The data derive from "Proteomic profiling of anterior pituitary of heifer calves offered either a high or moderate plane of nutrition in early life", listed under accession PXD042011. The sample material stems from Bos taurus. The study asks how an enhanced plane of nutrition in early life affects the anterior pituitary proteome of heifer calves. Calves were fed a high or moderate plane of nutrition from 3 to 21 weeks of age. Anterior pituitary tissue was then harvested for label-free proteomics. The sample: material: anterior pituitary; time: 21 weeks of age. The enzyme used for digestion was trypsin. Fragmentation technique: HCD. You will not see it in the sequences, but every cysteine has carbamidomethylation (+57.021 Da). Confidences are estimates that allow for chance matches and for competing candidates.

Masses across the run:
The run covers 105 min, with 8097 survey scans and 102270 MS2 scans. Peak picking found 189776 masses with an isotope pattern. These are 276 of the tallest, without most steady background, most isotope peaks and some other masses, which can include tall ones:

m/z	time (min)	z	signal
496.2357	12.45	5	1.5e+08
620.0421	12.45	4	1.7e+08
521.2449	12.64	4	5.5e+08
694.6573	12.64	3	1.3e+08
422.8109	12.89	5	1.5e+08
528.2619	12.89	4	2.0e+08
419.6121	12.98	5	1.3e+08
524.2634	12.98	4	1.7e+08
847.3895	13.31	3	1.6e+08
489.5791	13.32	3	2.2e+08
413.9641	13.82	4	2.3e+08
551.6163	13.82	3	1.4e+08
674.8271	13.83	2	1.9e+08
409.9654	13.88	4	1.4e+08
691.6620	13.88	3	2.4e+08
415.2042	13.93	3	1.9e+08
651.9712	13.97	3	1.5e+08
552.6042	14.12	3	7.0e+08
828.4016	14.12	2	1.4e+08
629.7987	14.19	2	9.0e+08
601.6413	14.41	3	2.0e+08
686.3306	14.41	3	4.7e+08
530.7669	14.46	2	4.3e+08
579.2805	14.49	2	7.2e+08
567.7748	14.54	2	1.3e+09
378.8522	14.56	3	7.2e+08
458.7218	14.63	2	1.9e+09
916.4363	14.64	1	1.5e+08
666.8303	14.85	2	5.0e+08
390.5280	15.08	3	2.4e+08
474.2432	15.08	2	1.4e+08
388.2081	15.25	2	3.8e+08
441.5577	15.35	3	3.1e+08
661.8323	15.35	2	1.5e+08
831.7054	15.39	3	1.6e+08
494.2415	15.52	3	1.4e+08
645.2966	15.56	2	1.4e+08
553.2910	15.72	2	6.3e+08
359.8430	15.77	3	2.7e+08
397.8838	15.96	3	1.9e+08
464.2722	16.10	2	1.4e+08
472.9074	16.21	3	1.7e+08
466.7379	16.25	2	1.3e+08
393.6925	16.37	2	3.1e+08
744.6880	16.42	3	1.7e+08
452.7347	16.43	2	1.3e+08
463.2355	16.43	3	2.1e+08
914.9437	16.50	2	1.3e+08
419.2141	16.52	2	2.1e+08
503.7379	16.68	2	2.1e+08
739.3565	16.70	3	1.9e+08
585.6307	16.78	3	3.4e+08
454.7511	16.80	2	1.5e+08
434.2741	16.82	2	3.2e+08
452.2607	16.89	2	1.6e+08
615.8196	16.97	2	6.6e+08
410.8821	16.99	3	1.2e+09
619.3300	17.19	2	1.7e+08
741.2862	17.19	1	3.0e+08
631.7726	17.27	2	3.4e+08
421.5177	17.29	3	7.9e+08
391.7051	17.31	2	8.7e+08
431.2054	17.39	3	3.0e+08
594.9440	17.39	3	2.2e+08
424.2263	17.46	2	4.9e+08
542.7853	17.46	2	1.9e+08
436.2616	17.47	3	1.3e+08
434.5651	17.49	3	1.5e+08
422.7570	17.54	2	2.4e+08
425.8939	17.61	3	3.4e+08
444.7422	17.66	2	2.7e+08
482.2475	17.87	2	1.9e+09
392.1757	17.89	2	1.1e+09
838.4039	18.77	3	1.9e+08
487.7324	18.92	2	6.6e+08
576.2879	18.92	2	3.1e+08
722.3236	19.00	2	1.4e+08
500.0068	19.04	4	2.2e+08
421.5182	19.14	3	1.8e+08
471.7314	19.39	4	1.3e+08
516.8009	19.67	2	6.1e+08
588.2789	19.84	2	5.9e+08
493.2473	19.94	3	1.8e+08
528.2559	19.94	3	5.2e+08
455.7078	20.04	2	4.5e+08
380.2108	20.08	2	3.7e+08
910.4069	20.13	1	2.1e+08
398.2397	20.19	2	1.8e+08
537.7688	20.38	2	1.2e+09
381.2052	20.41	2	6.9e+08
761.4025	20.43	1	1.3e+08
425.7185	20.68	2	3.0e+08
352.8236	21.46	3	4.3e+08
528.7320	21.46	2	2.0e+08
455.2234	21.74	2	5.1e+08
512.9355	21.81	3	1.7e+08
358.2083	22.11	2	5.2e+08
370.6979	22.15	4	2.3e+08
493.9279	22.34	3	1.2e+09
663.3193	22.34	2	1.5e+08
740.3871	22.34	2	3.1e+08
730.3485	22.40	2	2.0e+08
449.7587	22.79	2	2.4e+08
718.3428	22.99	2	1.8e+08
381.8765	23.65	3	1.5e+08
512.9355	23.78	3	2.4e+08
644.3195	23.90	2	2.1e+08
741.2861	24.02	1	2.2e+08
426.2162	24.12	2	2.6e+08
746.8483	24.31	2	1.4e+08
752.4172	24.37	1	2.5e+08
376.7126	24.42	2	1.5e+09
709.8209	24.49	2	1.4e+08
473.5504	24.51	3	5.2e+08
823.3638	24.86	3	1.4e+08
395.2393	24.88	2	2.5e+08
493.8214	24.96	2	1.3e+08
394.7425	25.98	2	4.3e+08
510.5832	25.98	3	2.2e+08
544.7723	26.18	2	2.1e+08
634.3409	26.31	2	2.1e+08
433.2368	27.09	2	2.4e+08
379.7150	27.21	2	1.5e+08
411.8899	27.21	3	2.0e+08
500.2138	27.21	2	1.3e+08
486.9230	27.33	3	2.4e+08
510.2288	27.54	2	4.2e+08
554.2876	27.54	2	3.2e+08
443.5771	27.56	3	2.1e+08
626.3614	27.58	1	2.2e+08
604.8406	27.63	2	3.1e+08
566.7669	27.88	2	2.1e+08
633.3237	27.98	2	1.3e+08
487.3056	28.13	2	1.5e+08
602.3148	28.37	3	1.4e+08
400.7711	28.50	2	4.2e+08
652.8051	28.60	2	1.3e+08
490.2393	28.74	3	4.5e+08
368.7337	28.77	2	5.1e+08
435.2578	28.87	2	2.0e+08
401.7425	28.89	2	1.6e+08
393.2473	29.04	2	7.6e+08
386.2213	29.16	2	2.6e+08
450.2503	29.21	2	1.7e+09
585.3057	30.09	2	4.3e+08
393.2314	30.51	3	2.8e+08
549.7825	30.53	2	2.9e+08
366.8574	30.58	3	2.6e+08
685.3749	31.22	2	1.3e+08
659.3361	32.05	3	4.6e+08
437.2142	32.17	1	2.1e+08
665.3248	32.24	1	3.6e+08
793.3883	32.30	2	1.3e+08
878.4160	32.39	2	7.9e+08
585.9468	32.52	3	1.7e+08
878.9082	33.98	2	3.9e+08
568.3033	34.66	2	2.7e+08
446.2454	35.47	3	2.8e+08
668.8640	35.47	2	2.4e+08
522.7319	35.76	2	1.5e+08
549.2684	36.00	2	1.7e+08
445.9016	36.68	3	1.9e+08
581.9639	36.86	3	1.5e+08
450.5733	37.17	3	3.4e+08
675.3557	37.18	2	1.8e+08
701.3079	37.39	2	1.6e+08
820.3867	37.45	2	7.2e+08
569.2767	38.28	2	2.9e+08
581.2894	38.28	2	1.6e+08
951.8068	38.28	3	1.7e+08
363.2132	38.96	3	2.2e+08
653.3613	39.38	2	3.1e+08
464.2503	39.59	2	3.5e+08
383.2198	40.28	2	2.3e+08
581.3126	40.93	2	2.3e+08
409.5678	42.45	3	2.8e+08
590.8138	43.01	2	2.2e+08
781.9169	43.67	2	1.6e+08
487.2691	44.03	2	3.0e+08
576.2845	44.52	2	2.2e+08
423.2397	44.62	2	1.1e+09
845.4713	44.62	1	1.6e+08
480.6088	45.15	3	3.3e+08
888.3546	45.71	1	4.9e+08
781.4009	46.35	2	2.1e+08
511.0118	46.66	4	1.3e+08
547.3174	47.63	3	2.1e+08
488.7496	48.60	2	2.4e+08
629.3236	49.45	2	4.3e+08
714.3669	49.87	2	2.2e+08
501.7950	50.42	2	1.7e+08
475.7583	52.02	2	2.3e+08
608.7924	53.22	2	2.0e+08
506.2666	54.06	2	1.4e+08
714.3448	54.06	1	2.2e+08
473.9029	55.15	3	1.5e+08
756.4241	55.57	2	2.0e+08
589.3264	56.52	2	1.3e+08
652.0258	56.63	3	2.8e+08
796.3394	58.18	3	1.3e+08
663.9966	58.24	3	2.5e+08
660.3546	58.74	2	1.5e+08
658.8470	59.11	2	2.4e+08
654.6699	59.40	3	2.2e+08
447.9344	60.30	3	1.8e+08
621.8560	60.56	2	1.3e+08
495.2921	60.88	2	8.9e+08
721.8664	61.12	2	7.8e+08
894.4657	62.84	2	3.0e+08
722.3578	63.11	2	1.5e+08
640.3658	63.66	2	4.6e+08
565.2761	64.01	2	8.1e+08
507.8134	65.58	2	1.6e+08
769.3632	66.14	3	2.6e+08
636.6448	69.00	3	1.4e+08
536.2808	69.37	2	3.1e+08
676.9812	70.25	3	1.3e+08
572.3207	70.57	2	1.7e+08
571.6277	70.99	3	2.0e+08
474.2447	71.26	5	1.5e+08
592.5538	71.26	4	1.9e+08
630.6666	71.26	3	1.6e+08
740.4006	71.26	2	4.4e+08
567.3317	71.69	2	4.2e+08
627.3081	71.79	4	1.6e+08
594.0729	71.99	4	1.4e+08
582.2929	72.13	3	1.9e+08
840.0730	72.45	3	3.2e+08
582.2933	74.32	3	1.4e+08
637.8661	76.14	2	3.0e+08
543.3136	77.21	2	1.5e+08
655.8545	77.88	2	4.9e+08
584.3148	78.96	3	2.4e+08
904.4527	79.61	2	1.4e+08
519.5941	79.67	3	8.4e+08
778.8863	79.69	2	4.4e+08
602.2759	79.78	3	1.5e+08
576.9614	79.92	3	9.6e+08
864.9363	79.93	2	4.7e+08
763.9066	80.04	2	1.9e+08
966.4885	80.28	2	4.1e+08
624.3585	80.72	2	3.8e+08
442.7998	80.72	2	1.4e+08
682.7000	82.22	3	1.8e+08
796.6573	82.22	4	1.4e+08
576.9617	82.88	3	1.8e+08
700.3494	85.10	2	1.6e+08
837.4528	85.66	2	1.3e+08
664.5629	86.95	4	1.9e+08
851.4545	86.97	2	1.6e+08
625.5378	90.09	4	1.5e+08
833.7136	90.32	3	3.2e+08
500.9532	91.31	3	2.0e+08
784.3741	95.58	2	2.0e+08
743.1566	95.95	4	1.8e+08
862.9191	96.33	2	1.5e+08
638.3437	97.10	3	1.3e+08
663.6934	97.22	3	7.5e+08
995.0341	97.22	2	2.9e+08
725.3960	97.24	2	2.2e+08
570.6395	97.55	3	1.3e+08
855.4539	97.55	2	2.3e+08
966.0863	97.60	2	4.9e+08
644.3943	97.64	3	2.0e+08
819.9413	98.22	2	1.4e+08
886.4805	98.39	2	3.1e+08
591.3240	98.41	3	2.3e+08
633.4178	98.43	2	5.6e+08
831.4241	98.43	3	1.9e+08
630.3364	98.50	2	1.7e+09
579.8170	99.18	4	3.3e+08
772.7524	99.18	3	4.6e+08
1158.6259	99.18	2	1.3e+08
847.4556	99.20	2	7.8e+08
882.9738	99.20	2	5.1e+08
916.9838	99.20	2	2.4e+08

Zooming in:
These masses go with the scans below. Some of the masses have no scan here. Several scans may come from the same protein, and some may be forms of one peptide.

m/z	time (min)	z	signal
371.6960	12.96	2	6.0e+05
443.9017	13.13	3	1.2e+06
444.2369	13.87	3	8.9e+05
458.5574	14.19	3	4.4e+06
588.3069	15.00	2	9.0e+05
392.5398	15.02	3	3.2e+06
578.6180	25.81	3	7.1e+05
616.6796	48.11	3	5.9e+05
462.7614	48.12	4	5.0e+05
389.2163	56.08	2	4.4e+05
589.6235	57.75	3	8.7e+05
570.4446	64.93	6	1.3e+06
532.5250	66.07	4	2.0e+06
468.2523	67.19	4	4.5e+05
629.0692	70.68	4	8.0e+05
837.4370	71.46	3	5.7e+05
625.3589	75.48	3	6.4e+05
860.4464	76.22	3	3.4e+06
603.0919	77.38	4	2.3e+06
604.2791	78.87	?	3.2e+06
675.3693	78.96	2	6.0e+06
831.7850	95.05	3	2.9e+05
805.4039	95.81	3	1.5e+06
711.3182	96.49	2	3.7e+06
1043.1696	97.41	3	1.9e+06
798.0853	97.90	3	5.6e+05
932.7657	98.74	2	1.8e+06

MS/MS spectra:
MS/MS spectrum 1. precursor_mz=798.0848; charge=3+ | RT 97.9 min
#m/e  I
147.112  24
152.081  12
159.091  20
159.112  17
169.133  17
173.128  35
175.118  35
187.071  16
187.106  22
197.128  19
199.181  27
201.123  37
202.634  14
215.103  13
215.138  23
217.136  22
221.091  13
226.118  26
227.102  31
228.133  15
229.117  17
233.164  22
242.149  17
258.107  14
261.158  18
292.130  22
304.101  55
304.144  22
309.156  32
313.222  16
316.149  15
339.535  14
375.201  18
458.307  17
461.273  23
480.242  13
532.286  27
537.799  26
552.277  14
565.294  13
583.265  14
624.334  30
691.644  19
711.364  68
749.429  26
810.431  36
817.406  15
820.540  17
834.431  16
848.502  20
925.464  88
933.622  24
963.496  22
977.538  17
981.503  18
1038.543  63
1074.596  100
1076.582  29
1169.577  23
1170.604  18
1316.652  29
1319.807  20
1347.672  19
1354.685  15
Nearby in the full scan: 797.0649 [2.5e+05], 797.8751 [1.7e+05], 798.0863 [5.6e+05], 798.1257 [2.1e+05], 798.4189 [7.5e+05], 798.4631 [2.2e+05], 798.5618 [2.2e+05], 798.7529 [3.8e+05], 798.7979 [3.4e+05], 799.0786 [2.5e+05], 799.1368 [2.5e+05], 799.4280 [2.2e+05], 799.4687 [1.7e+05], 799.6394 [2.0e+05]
Candidates, best first: {"NKPPNPPAFIFMIDVSYSNIK": 0.99}
Protein: SEC24 homolog D, COPII coat complex component (SEC24D, F1MV07)
Assigned peaks:
147.112  y1
226.118  b2-17
309.156  internal PPN
461.273  y4
624.334  y5
711.364  y6
810.431  y7
925.464  y8
963.496  b9
1038.543  y9
1076.582  b10
1169.577  y10
1316.652  y11
1354.685  b12
Probable second peptide in the scan: KLAPPLVTLLSGEPEVQYVALR (3+, m/z 798.47): y1 175.118, b3 313.222, y4 458.307, y6 749.429, y8 977.538, y9 1074.596

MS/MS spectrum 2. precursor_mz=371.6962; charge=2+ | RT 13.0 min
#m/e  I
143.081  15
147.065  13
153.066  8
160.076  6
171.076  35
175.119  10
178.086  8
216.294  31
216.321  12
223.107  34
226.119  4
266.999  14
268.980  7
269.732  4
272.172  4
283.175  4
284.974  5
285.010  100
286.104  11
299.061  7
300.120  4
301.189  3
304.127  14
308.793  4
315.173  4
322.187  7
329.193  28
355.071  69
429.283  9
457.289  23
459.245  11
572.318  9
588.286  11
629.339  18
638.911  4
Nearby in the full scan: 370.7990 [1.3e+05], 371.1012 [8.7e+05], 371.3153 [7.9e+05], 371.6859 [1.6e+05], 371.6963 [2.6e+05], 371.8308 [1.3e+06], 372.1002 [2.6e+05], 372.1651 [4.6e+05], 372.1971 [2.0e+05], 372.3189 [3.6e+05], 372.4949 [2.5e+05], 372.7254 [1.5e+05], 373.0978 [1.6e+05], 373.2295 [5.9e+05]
Candidates, best first: {"[+42.0106]-EGGKGPR": 0.90}
Protein: Inhibitor of growth protein (ING1, A0A3Q1LN25)
Assigned peaks:
175.119  y1
272.172  y2
286.104  b3
329.193  y3
457.289  y4

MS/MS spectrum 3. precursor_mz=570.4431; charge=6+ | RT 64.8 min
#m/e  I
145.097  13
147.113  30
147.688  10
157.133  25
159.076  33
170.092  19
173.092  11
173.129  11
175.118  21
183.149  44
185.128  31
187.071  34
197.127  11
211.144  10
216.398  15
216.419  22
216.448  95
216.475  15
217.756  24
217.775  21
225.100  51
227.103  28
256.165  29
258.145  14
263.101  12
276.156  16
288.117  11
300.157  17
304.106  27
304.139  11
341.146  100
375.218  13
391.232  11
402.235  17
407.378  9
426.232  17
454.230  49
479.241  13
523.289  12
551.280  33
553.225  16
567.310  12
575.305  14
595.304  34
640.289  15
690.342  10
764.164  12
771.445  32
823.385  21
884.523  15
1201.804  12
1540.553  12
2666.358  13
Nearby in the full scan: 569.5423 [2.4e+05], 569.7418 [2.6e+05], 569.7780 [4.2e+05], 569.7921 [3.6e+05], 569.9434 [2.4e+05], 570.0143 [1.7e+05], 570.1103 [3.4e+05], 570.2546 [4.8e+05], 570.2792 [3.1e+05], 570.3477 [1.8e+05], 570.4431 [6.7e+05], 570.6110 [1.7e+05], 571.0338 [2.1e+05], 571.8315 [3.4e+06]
Candidates, best first: no confident match

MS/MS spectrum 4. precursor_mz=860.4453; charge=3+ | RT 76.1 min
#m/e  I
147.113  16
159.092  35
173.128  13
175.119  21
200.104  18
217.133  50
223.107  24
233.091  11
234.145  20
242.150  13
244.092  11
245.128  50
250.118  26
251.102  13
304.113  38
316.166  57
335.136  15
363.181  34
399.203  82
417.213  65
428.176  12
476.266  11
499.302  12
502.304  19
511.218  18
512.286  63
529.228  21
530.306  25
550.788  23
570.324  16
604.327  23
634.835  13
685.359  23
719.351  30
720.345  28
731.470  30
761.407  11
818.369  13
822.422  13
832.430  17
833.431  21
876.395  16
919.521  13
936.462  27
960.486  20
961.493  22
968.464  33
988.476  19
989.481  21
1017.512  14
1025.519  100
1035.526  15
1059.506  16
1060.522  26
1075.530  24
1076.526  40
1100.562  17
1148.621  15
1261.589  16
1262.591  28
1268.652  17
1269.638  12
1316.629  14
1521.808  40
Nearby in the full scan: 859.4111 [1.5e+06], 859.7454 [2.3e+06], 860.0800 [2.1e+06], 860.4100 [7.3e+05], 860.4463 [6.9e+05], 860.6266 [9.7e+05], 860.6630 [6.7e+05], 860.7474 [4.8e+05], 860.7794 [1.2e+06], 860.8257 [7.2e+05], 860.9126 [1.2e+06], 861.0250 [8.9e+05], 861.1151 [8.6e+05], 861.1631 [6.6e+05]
Candidates, best first: {"PFATIPSNETPLYLVNHGEAGPVR": 0.99}
Protein: SEC24 homolog D, COPII coat complex component (SEC24D, F1MV07)
Assigned peaks:
175.119  y1
217.133  a2
244.092  internal NE
245.128  b2
316.166  b3
399.203  b4-18
417.213  b4
428.176  internal PSNE
499.302  y5
502.304  a5
512.286  b5-18
529.228  internal PSNET
530.306  b5
685.359  y7
761.407  y14^2+
822.422  y8
936.462  y9
968.464  y18-17^2+
1017.512  y10-18
1025.519  y19^2+
1035.526  y10
1076.526  b20^2+
1148.621  y11
1268.652  b12
1521.808  y14

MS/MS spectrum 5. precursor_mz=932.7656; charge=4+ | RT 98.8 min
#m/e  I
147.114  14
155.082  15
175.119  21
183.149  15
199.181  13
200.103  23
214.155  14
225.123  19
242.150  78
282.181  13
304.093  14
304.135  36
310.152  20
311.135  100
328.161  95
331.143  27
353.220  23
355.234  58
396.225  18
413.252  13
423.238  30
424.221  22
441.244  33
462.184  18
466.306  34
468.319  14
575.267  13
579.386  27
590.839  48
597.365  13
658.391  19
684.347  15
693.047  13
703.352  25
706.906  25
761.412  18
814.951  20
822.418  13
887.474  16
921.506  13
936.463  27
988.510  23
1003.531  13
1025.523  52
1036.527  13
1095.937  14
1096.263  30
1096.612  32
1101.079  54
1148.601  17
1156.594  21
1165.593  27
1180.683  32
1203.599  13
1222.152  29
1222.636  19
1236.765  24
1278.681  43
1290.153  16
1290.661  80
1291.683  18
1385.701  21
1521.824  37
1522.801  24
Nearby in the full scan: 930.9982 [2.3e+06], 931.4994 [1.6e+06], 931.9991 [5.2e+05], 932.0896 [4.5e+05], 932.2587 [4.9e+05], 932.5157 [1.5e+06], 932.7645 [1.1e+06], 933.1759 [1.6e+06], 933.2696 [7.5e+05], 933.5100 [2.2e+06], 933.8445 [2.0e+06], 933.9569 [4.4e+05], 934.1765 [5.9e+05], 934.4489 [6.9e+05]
Candidates, best first: {"QAQIPLAAIIKPFATIPSNETPLYLVNHGEAGPVR isolated at M+2": 0.90}
Protein: SEC24 homolog D, COPII coat complex component (SEC24D, F1MV07)
Assigned peaks:
175.119  y1
200.103  b2
282.181  internal PLA
310.152  b3-18
311.135  b3-17
328.161  b3
353.220  internal PLAA
413.252  a4
423.238  b4-18
424.221  b4-17
441.244  b4
579.386  internal PLAAII
761.412  y14^2+
822.418  y8
936.463  y9
1025.523  y19^2+
1095.937  y31^3+
1096.263  y31^3+ isotope
1148.601  y11
1290.153  y24^2+
1290.661  y24^2+ isotope
1521.824  y14

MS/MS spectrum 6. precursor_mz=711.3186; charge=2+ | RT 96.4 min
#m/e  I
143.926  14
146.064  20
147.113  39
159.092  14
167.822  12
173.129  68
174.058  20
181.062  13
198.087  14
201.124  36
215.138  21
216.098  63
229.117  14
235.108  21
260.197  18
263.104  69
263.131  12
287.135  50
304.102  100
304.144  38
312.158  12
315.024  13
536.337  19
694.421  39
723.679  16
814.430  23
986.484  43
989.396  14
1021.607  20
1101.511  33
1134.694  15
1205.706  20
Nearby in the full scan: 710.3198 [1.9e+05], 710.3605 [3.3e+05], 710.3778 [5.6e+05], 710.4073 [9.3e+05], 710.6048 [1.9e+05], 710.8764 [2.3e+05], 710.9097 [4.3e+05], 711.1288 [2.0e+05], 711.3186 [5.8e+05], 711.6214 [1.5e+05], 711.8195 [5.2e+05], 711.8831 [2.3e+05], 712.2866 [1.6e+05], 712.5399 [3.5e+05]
Candidates, best first: {"[+42.0106]-MFDGDYDYLIK": 0.99}
Protein: small monomeric GTPase (RAB27A, A6QLB1)
Assigned peaks:
146.064  a1
147.113  y1
174.058  b1
260.197  y2
814.430  y6
986.484  y8
1101.511  y9

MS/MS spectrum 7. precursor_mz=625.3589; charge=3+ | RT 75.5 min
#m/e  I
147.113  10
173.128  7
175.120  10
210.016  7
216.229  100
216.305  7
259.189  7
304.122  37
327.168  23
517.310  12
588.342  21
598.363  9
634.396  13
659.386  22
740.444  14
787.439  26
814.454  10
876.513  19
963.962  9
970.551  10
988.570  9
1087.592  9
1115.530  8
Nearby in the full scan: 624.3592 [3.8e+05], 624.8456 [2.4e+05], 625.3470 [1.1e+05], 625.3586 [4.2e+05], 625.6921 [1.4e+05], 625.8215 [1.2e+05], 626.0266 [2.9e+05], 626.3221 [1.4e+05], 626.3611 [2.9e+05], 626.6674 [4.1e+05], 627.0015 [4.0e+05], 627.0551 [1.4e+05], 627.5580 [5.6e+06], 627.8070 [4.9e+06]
Candidates, best first: {"RQISIAAFTVQAAAGTLR": 0.90}
Protein: glutamate carboxypeptidase II (FOLH1, F1MUP1)
Assigned peaks:
175.120  y1
517.310  y5
588.342  y6
598.363  b5
659.386  y7
740.444  b7
787.439  y8
970.551  b9-18
988.570  b9

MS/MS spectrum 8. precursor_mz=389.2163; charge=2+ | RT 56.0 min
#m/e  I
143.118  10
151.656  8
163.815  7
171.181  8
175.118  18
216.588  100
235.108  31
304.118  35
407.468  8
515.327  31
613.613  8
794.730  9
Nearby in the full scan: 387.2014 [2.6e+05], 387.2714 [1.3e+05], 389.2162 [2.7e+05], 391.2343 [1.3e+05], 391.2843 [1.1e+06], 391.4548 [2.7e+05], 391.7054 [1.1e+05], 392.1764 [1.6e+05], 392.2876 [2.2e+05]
Candidates, best first: {"SFGPLTR": 0.85, "other": 0.15}
Protein: Ephrin type-B receptor 1 (EPHB1, F1MII5)
Assigned peaks:
175.118  y1
235.108  b2

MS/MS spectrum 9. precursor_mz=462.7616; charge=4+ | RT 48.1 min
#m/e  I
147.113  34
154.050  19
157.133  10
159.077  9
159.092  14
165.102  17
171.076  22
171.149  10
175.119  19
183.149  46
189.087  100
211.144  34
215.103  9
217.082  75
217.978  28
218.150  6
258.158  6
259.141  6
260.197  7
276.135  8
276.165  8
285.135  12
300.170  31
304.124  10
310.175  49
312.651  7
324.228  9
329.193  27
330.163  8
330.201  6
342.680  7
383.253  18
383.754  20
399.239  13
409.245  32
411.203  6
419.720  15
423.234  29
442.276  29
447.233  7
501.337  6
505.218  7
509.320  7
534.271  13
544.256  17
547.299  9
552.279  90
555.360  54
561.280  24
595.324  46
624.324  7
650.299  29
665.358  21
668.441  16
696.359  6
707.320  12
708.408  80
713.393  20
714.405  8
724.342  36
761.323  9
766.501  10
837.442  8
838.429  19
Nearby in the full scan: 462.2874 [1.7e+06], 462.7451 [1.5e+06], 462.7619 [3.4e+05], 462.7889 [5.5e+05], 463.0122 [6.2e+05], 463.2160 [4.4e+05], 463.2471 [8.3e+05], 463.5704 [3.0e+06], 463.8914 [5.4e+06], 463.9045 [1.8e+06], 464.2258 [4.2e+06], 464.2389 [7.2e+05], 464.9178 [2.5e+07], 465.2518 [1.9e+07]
Candidates, best first: {"RVLGTADVVVPGHGAPFR": 0.90}
Protein: a variant or close relative of Metallo-beta-lactamase domain-containing protein 1 (MBLAC1, Q2HJB0)
Assigned peaks:
175.119  y1
342.680  y6^2+
411.203  y8-17^2+
419.720  y8^2+
509.320  b5-18
547.299  y5
696.359  b7-17
713.393  b7
838.429  y8
Probable second peptide in the scan: SAPLLLPGR (2+, m/z 462.29): b2 159.077, y3 329.193, y4 442.276, y5 555.360, y6 668.441

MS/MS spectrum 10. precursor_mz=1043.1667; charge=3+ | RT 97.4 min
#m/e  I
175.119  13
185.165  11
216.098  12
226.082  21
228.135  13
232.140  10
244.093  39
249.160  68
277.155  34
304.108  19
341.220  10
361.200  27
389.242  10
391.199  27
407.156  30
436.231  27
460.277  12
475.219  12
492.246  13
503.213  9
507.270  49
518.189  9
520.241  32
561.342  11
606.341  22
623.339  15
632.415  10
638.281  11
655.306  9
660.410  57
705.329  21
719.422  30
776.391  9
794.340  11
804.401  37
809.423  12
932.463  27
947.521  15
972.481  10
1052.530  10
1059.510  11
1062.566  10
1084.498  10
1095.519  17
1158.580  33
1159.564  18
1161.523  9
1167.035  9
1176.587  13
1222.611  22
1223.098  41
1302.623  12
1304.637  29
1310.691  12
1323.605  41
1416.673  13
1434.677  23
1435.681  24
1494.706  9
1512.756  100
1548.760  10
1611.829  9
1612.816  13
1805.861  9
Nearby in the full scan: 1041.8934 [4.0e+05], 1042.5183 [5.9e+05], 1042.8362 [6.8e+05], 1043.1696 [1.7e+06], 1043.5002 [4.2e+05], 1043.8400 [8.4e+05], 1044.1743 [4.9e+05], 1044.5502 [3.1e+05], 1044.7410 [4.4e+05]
Candidates, best first: {"YLNEYGAPDAGGLGHVPLGWSYWYALEK isolated at M+1": 0.85, "other": 0.15}
Protein: N-acetylglucosamine-6-sulfatase (GNS, Q1LZH9)
Assigned peaks:
228.135  internal GGL
244.093  internal DAG
249.160  a2
277.155  b2
389.242  y3
391.199  b3
407.156  internal NEY
460.277  y4
492.246  a4
503.213  b4-17
520.241  b4
623.339  y5
794.340  b7-17
809.423  y6
932.463  b19-18^2+
972.481  y7
1052.530  y19^2+
1059.510  y8
1158.580  y21^2+
1159.564  b22^2+
1222.611  y23^2+
1302.623  y10
1416.673  y26-18^2+
1512.756  y12
1611.829  y13

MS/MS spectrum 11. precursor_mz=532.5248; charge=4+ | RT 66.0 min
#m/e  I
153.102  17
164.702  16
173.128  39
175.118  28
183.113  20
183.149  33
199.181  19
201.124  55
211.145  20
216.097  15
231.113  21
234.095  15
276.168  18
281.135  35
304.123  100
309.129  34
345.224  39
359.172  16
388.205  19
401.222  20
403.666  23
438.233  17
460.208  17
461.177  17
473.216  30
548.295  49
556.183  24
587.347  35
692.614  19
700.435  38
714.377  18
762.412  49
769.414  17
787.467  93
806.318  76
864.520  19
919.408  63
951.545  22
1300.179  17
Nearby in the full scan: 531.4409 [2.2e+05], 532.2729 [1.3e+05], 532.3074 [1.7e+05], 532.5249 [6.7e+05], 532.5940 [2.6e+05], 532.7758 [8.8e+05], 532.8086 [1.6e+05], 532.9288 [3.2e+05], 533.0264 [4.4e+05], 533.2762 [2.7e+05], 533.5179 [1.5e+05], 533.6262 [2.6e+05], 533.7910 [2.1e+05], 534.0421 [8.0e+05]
Candidates, best first: {"IHHGMDDLIGGGHSILEGLR": 0.90}
Protein: Golgi SNAP receptor complex member 2 (GOSR2, F1N652)
Assigned peaks:
175.118  y1
309.129  internal GGGH
345.224  y3
388.205  b3
403.666  b7^2+
460.208  b8^2+
548.295  y11^2+
587.347  y5
700.435  y6
787.467  y7
806.318  b7
919.408  b8

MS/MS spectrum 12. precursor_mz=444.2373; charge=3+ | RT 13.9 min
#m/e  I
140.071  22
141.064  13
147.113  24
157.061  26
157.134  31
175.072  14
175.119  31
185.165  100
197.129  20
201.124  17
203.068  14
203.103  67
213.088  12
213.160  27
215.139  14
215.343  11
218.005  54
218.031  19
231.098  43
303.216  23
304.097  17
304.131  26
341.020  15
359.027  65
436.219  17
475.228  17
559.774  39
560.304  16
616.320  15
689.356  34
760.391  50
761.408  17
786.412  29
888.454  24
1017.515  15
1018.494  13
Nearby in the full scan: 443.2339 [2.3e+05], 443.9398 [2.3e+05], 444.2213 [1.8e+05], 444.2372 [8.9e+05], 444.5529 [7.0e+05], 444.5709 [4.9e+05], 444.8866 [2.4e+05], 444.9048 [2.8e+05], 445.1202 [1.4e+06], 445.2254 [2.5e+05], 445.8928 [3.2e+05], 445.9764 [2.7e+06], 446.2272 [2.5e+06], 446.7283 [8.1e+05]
Candidates, best first: {"VLTEQAEQERK": 0.99}
Protein: UPF0415 protein C7orf25 homolog (Q1LZE8)
Assigned peaks:
147.113  y1
185.165  a2
213.160  b2
303.216  y2
436.219  y7-17^2+
559.774  y9^2+
616.320  y10^2+
689.356  y5
760.391  y6
888.454  y7
1017.515  y8

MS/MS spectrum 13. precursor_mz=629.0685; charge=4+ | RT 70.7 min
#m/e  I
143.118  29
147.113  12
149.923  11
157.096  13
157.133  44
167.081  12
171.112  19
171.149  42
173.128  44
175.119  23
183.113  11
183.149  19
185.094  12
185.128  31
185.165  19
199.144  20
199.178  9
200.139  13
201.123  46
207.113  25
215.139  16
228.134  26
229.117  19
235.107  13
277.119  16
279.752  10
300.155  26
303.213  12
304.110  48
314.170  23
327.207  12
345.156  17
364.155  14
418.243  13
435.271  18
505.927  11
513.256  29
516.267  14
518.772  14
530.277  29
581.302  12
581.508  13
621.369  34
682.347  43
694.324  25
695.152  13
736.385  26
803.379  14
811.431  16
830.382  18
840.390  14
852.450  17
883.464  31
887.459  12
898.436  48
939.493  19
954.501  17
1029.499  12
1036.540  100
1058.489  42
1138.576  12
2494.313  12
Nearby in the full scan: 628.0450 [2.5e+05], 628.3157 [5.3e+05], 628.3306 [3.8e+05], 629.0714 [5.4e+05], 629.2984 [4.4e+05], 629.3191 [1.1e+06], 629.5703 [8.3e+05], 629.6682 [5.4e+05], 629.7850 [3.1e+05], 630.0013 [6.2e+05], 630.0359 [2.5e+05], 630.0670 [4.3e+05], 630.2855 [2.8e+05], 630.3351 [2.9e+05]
Candidates, best first: {"ISFELMREPCITPSGITYDRK": 0.90}
Protein: E3 ubiquitin-protein ligase CHIP (STUB1, E1B7G3)
Assigned peaks:
147.113  y1
173.128  a2
183.113  b2-18
201.123  b2
303.213  y2
418.243  y3
518.772  y9^2+
530.277  internal ELMR
581.302  y4
682.347  y5
852.450  y7
939.493  y8
1036.540  y9
Probable second peptide in the scan: LNQQAHQLAFDSVFLR (3+, m/z 629.67): y1 175.119, b2 228.134, y3 435.271, y5 621.369, y7 883.464, y8 954.501

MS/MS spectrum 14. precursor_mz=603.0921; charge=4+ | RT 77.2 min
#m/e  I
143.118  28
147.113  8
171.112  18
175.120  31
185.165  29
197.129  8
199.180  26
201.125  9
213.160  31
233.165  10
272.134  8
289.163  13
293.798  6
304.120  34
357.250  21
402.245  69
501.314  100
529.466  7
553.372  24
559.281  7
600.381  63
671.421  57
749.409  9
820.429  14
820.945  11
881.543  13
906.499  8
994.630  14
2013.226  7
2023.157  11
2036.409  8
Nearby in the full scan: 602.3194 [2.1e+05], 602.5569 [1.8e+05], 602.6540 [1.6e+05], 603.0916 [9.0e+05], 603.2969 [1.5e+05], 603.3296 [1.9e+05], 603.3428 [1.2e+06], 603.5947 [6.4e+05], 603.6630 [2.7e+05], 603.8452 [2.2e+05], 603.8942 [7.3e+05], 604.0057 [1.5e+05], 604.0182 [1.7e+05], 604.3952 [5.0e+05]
Candidates, best first: {"KSDLDTVALLRPDGSAVAVVLNR": 0.90}
Protein: Lysosomal acid glucosylceramidase (GBA1, Q2KHZ8)
Assigned peaks:
143.118  internal VA-28
171.112  internal VA
175.120  y1
185.165  internal VL-28
201.125  internal TV
213.160  internal VL
272.134  y2-17
289.163  y2
402.245  y3
501.314  y4
559.281  b5
600.381  y5
671.421  y6
820.429  b16^2+

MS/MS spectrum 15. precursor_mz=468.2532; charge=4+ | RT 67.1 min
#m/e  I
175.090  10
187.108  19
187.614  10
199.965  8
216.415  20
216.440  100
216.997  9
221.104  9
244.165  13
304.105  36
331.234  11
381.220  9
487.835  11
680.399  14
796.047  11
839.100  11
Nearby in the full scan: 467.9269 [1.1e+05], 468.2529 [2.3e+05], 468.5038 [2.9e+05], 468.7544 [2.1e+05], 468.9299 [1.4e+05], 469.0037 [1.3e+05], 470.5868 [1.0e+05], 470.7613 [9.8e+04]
Candidates, best first: {"DGKLPFSAMGVSSVIHPK": 0.60, "other": 0.40}
Protein: Oxygen-dependent coproporphyrinogen-III oxidase, mitochondrial (CPOX, E1BKY9), if the peptide is right
Assigned peaks:
244.165  y2
381.220  y3
680.399  y6

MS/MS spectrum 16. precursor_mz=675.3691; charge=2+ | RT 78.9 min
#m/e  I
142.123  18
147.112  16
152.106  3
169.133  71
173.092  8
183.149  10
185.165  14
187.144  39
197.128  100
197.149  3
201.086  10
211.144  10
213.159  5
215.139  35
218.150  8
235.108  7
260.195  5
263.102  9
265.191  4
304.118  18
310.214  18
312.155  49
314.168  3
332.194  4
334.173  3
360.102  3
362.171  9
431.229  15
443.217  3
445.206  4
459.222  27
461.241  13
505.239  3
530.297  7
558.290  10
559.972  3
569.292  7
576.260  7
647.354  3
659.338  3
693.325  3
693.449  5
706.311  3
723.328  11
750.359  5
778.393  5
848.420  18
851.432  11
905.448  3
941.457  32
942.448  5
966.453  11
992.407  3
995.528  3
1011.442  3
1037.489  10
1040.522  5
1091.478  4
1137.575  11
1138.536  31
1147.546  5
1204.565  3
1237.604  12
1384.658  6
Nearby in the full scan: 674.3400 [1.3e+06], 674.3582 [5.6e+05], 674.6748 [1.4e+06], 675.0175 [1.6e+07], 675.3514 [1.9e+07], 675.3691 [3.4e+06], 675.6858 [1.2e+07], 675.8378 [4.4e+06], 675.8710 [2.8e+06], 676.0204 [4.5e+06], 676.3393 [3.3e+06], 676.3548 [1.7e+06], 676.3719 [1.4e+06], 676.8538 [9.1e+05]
Candidates, best first: {"VLPVYMNCLLK": 0.99}
Protein: SEC24 homolog D, COPII coat complex component (SEC24D, F1MV07)
Assigned peaks:
147.112  y1
185.165  a2
213.159  b2
260.195  y2
310.214  b3
569.292  y9^2+
647.354  y5
778.393  y6
941.457  y7
1040.522  y8
1137.575  y9

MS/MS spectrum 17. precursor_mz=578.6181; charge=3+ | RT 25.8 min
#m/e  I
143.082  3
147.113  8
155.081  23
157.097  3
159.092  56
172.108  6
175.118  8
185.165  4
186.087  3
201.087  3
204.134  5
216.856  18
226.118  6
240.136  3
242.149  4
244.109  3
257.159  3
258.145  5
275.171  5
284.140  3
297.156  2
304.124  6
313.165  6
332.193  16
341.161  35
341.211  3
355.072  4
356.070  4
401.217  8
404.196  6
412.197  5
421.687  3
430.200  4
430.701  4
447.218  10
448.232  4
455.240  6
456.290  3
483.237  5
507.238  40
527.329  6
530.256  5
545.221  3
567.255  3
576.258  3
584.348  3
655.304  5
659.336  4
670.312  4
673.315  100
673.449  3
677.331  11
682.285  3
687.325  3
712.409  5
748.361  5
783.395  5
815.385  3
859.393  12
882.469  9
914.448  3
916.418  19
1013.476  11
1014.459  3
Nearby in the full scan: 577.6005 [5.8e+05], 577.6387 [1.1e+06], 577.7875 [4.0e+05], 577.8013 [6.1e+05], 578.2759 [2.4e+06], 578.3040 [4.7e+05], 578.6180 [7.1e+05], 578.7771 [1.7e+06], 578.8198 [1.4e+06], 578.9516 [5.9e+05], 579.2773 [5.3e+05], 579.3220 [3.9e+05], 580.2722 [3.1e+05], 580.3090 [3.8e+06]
Candidates, best first: {"RVTVAGQNCAFEPER": 0.90}
Protein: Plexin-B2 (PLXNB2, G3X755)
Assigned peaks:
175.118  y1
401.217  y3
456.290  b4
527.329  b5
530.256  y4
584.348  b6
712.409  b7
748.361  y6
Probable second peptide in the scan: AAPGWPEDGAGK (2+, m/z 578.28): b2 143.082, y1 147.113, y2 204.134, b3 240.136, y3 275.171, b4 297.156, y4 332.193, y5 447.218, b5 483.237, y6 576.258, y7 673.315, y8 859.393, y9 916.418

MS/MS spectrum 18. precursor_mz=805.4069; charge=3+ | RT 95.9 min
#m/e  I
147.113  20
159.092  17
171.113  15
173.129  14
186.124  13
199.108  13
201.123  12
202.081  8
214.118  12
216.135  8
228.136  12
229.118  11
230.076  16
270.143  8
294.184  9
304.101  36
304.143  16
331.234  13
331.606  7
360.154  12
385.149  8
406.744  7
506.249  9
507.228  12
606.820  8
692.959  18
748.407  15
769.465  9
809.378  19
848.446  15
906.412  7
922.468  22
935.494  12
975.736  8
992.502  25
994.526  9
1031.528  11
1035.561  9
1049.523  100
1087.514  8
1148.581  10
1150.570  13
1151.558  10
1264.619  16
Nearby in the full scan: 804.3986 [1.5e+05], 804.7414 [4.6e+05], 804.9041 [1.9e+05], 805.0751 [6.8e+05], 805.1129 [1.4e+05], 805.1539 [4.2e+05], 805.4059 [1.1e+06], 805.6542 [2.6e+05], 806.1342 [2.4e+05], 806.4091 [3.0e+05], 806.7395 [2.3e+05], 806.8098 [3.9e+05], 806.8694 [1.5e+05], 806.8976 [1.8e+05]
Candidates, best first: {"SSKPFDFILDNVGGSTETWALK isolated at M+2": 0.98}
Protein: NAD(P)H oxidoreductase RTN4IP1, mitochondrial (RTN4IP1, Q0VC50)
Assigned peaks:
147.113  y1
159.092  imm. W
186.124  internal NV-28
201.123  internal LD-28
202.081  internal GGS
214.118  internal NV
216.135  internal SK
229.118  internal LD
230.076  internal DN
331.234  y3
360.154  internal PFD
809.378  b7
848.446  y7
922.468  b8
935.494  y8
992.502  y9
1031.528  y10-18
1035.561  b9
1049.523  y10
1148.581  y11
1150.570  b10
1264.619  b11

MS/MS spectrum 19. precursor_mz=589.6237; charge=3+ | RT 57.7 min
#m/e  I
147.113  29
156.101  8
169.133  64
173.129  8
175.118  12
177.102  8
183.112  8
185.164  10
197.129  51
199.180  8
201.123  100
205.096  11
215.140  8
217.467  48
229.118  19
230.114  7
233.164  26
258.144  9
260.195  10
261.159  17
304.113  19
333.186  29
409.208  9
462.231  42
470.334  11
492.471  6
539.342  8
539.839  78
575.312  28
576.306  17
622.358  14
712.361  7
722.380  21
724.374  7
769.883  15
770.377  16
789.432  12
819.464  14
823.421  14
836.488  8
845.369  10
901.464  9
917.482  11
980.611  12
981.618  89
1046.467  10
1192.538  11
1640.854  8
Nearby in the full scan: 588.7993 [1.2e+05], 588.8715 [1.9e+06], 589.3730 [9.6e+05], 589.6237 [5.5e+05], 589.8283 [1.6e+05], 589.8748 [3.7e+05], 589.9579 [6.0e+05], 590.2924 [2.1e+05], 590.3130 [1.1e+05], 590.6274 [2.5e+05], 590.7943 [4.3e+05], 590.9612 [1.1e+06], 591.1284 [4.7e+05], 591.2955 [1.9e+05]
Candidates, best first: {"DLDTDREVTFLEASR": 0.99}
Protein: Ras-related protein Rab-4A (RAB4A, Q2TBH7)
Assigned peaks:
175.118  y1
201.123  a2
229.118  b2
333.186  y3
462.231  y4
575.312  y5
712.361  y12^2+
722.380  y6
769.883  y13^2+
823.421  y7
845.369  b7
1192.538  b10

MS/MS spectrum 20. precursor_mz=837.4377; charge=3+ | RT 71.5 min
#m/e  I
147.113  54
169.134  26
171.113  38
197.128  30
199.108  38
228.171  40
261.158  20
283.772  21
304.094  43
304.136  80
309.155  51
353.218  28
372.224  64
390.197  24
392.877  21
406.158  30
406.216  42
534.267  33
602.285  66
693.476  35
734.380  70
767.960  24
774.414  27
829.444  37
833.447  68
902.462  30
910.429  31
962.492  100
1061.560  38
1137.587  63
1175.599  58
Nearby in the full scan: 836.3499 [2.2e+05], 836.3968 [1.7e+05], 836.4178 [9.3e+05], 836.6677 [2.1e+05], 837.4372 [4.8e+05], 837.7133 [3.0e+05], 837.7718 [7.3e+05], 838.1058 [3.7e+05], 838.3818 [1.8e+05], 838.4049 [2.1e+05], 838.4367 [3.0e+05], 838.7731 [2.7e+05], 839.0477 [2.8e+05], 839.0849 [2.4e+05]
Candidates, best first: {"VKPVFEEPPNPTNVEVSLQQMK": 0.99}
Protein: Tropomodulin 2 (TMOD2, A0AAA9S6S8)
Assigned peaks:
147.113  y1
169.134  internal PV-28
171.113  internal PT-28
197.128  internal PV
199.108  internal PT
228.171  b2
309.155  internal PPN
406.158  internal FEE
406.216  y3
534.267  y4
734.380  y6
829.444  b7
833.447  y7
962.492  y8
1061.560  y9
1137.587  b10
1175.599  y10

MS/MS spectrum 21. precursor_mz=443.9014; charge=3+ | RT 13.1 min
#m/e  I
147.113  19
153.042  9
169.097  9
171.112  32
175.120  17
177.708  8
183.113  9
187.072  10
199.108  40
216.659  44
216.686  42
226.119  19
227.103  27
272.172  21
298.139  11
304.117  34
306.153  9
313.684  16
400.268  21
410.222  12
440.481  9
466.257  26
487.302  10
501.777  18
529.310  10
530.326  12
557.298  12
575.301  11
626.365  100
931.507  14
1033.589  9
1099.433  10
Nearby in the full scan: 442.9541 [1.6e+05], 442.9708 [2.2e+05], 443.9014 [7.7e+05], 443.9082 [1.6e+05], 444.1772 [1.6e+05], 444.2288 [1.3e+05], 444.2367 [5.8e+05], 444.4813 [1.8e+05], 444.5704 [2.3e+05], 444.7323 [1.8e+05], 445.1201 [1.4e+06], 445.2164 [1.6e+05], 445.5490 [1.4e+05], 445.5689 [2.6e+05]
Candidates, best first: {"TPEAPAHPEKPR": 0.99}
Protein: Spermatogenesis associated serine rich 2 like (SPATS2L, A0A3Q1NMR2)
Assigned peaks:
169.097  internal AP
171.112  a2
175.120  y1
199.108  b2
227.103  internal PE
272.172  y2
298.139  internal PEA
313.684  y5^2+
400.268  y3
410.222  y11^3+
466.257  y8^2+
501.777  y9^2+
529.310  y4
557.298  y10-18^2+
626.365  y5
931.507  y8

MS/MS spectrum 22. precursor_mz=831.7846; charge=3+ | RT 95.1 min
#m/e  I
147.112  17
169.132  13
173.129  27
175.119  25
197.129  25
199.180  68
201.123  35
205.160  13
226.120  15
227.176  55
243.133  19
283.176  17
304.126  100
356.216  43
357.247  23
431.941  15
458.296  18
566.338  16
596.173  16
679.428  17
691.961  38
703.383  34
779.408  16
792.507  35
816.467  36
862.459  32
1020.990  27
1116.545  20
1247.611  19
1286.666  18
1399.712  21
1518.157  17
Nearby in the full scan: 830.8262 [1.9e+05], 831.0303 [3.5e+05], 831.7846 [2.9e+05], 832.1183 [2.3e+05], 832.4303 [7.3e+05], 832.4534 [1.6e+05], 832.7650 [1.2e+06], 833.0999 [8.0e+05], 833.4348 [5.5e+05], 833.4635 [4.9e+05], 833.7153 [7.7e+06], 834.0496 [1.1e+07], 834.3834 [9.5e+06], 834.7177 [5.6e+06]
Candidates, best first: {"RPNVVLLLADDQDEVLGGMTPLK": 0.90}
Protein: N-acetylglucosamine-6-sulfatase (GNS, Q1LZH9)
Assigned peaks:
147.112  y1
357.247  y3
458.296  y4
566.338  b5
679.428  b6
703.383  y7
792.507  b7
816.467  y8

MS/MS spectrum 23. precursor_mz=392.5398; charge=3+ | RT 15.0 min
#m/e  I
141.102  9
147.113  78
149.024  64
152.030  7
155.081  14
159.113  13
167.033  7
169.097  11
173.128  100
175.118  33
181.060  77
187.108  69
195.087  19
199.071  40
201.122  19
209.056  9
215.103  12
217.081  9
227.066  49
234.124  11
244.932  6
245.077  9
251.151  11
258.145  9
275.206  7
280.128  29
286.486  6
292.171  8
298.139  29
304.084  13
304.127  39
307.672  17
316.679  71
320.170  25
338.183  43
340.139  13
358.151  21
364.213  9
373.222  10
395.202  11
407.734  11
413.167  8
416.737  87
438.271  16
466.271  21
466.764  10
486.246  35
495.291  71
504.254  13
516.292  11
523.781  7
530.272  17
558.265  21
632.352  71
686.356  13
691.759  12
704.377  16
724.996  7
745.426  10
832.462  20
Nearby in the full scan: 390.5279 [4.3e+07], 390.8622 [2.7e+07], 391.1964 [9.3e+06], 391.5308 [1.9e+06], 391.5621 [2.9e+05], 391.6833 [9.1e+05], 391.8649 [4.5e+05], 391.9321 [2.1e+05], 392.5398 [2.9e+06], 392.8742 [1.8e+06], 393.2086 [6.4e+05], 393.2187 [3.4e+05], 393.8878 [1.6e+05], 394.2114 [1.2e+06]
Candidates, best first: {"EDVSLHGYKK": 0.99}
Protein: Twinfilin-1 (TWF1, Q56JV6)
Assigned peaks:
147.113  y1
217.081  a2
227.066  b2-18
245.077  b2
275.206  y2
316.679  y5^2+
320.170  internal SLH-18
338.183  internal SLH
358.151  internal HGY
373.222  y6^2+
395.202  internal SLHG
407.734  y7-18^2+
413.167  b4-18
416.737  y7^2+
438.271  y3
466.271  y8^2+
486.246  internal HGYK
495.291  y4
523.781  y9^2+
632.352  y5
745.426  y6
832.462  y7

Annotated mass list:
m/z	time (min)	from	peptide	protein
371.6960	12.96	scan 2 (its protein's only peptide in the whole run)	[+42.0106]-EGGKGPR	ING1 (rests on one peptide)
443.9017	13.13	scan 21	TPEAPAHPEKPR	SPATS2L
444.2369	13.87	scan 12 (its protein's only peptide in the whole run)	VLTEQAEQERK	UPF0415 protein C7orf25 homolog (Q1LZE8) (rests on one peptide)
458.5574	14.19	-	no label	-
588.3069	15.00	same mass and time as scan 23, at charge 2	EDVSLHGYKK	TWF1
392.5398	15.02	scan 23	EDVSLHGYKK	TWF1
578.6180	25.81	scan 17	RVTVAGQNCAFEPER	PLXNB2
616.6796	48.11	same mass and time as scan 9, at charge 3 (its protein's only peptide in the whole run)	RVLGTADVVVPGHGAPFR	a variant or close relative of MBLAC1 (rests on one peptide)
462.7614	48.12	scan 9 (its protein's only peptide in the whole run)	RVLGTADVVVPGHGAPFR	a variant or close relative of MBLAC1 (rests on one peptide)
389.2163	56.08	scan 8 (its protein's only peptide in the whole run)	SFGPLTR	EPHB1 (rests on one peptide)
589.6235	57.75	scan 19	DLDTDREVTFLEASR	RAB4A
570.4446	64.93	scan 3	no label	-
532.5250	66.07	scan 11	IHHGMDDLIGGGHSILEGLR	GOSR2
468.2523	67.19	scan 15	DGKLPFSAMGVSSVIHPK (uncertain)	CPOX, if the peptide is right
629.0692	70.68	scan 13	ISFELMREPCITPSGITYDRK	STUB1
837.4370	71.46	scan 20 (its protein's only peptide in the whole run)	VKPVFEEPPNPTNVEVSLQQMK	TMOD2 (rests on one peptide)
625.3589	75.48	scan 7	RQISIAAFTVQAAAGTLR	FOLH1
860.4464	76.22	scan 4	PFATIPSNETPLYLVNHGEAGPVR	SEC24D
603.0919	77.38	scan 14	KSDLDTVALLRPDGSAVAVVLNR	GBA1
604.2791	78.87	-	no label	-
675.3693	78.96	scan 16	VLPVYMNCLLK	SEC24D
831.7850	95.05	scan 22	RPNVVLLLADDQDEVLGGMTPLK	GNS
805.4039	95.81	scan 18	SSKPFDFILDNVGGSTETWALK isolated at M+2	RTN4IP1
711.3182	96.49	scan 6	[+42.0106]-MFDGDYDYLIK	RAB27A
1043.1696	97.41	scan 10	YLNEYGAPDAGGLGHVPLGWSYWYALEK isolated at M+1	GNS
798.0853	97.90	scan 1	NKPPNPPAFIFMIDVSYSNIK	SEC24D
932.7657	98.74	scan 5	QAQIPLAAIIKPFATIPSNETPLYLVNHGEAGPVR isolated at M+2	SEC24D

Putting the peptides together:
- Scans 1, 4, 5 and 16: 4 peptides of SEC24 homolog D, COPII coat complex component (SEC24D, F1MV07). These scans cover residues 329-363, 435-455 and 842-852 of its 1033 residues.
- Scans 10 and 22: 2 peptides of N-acetylglucosamine-6-sulfatase (GNS, Q1LZH9). These scans cover residues 54-76 and 158-185 of its 560 residues.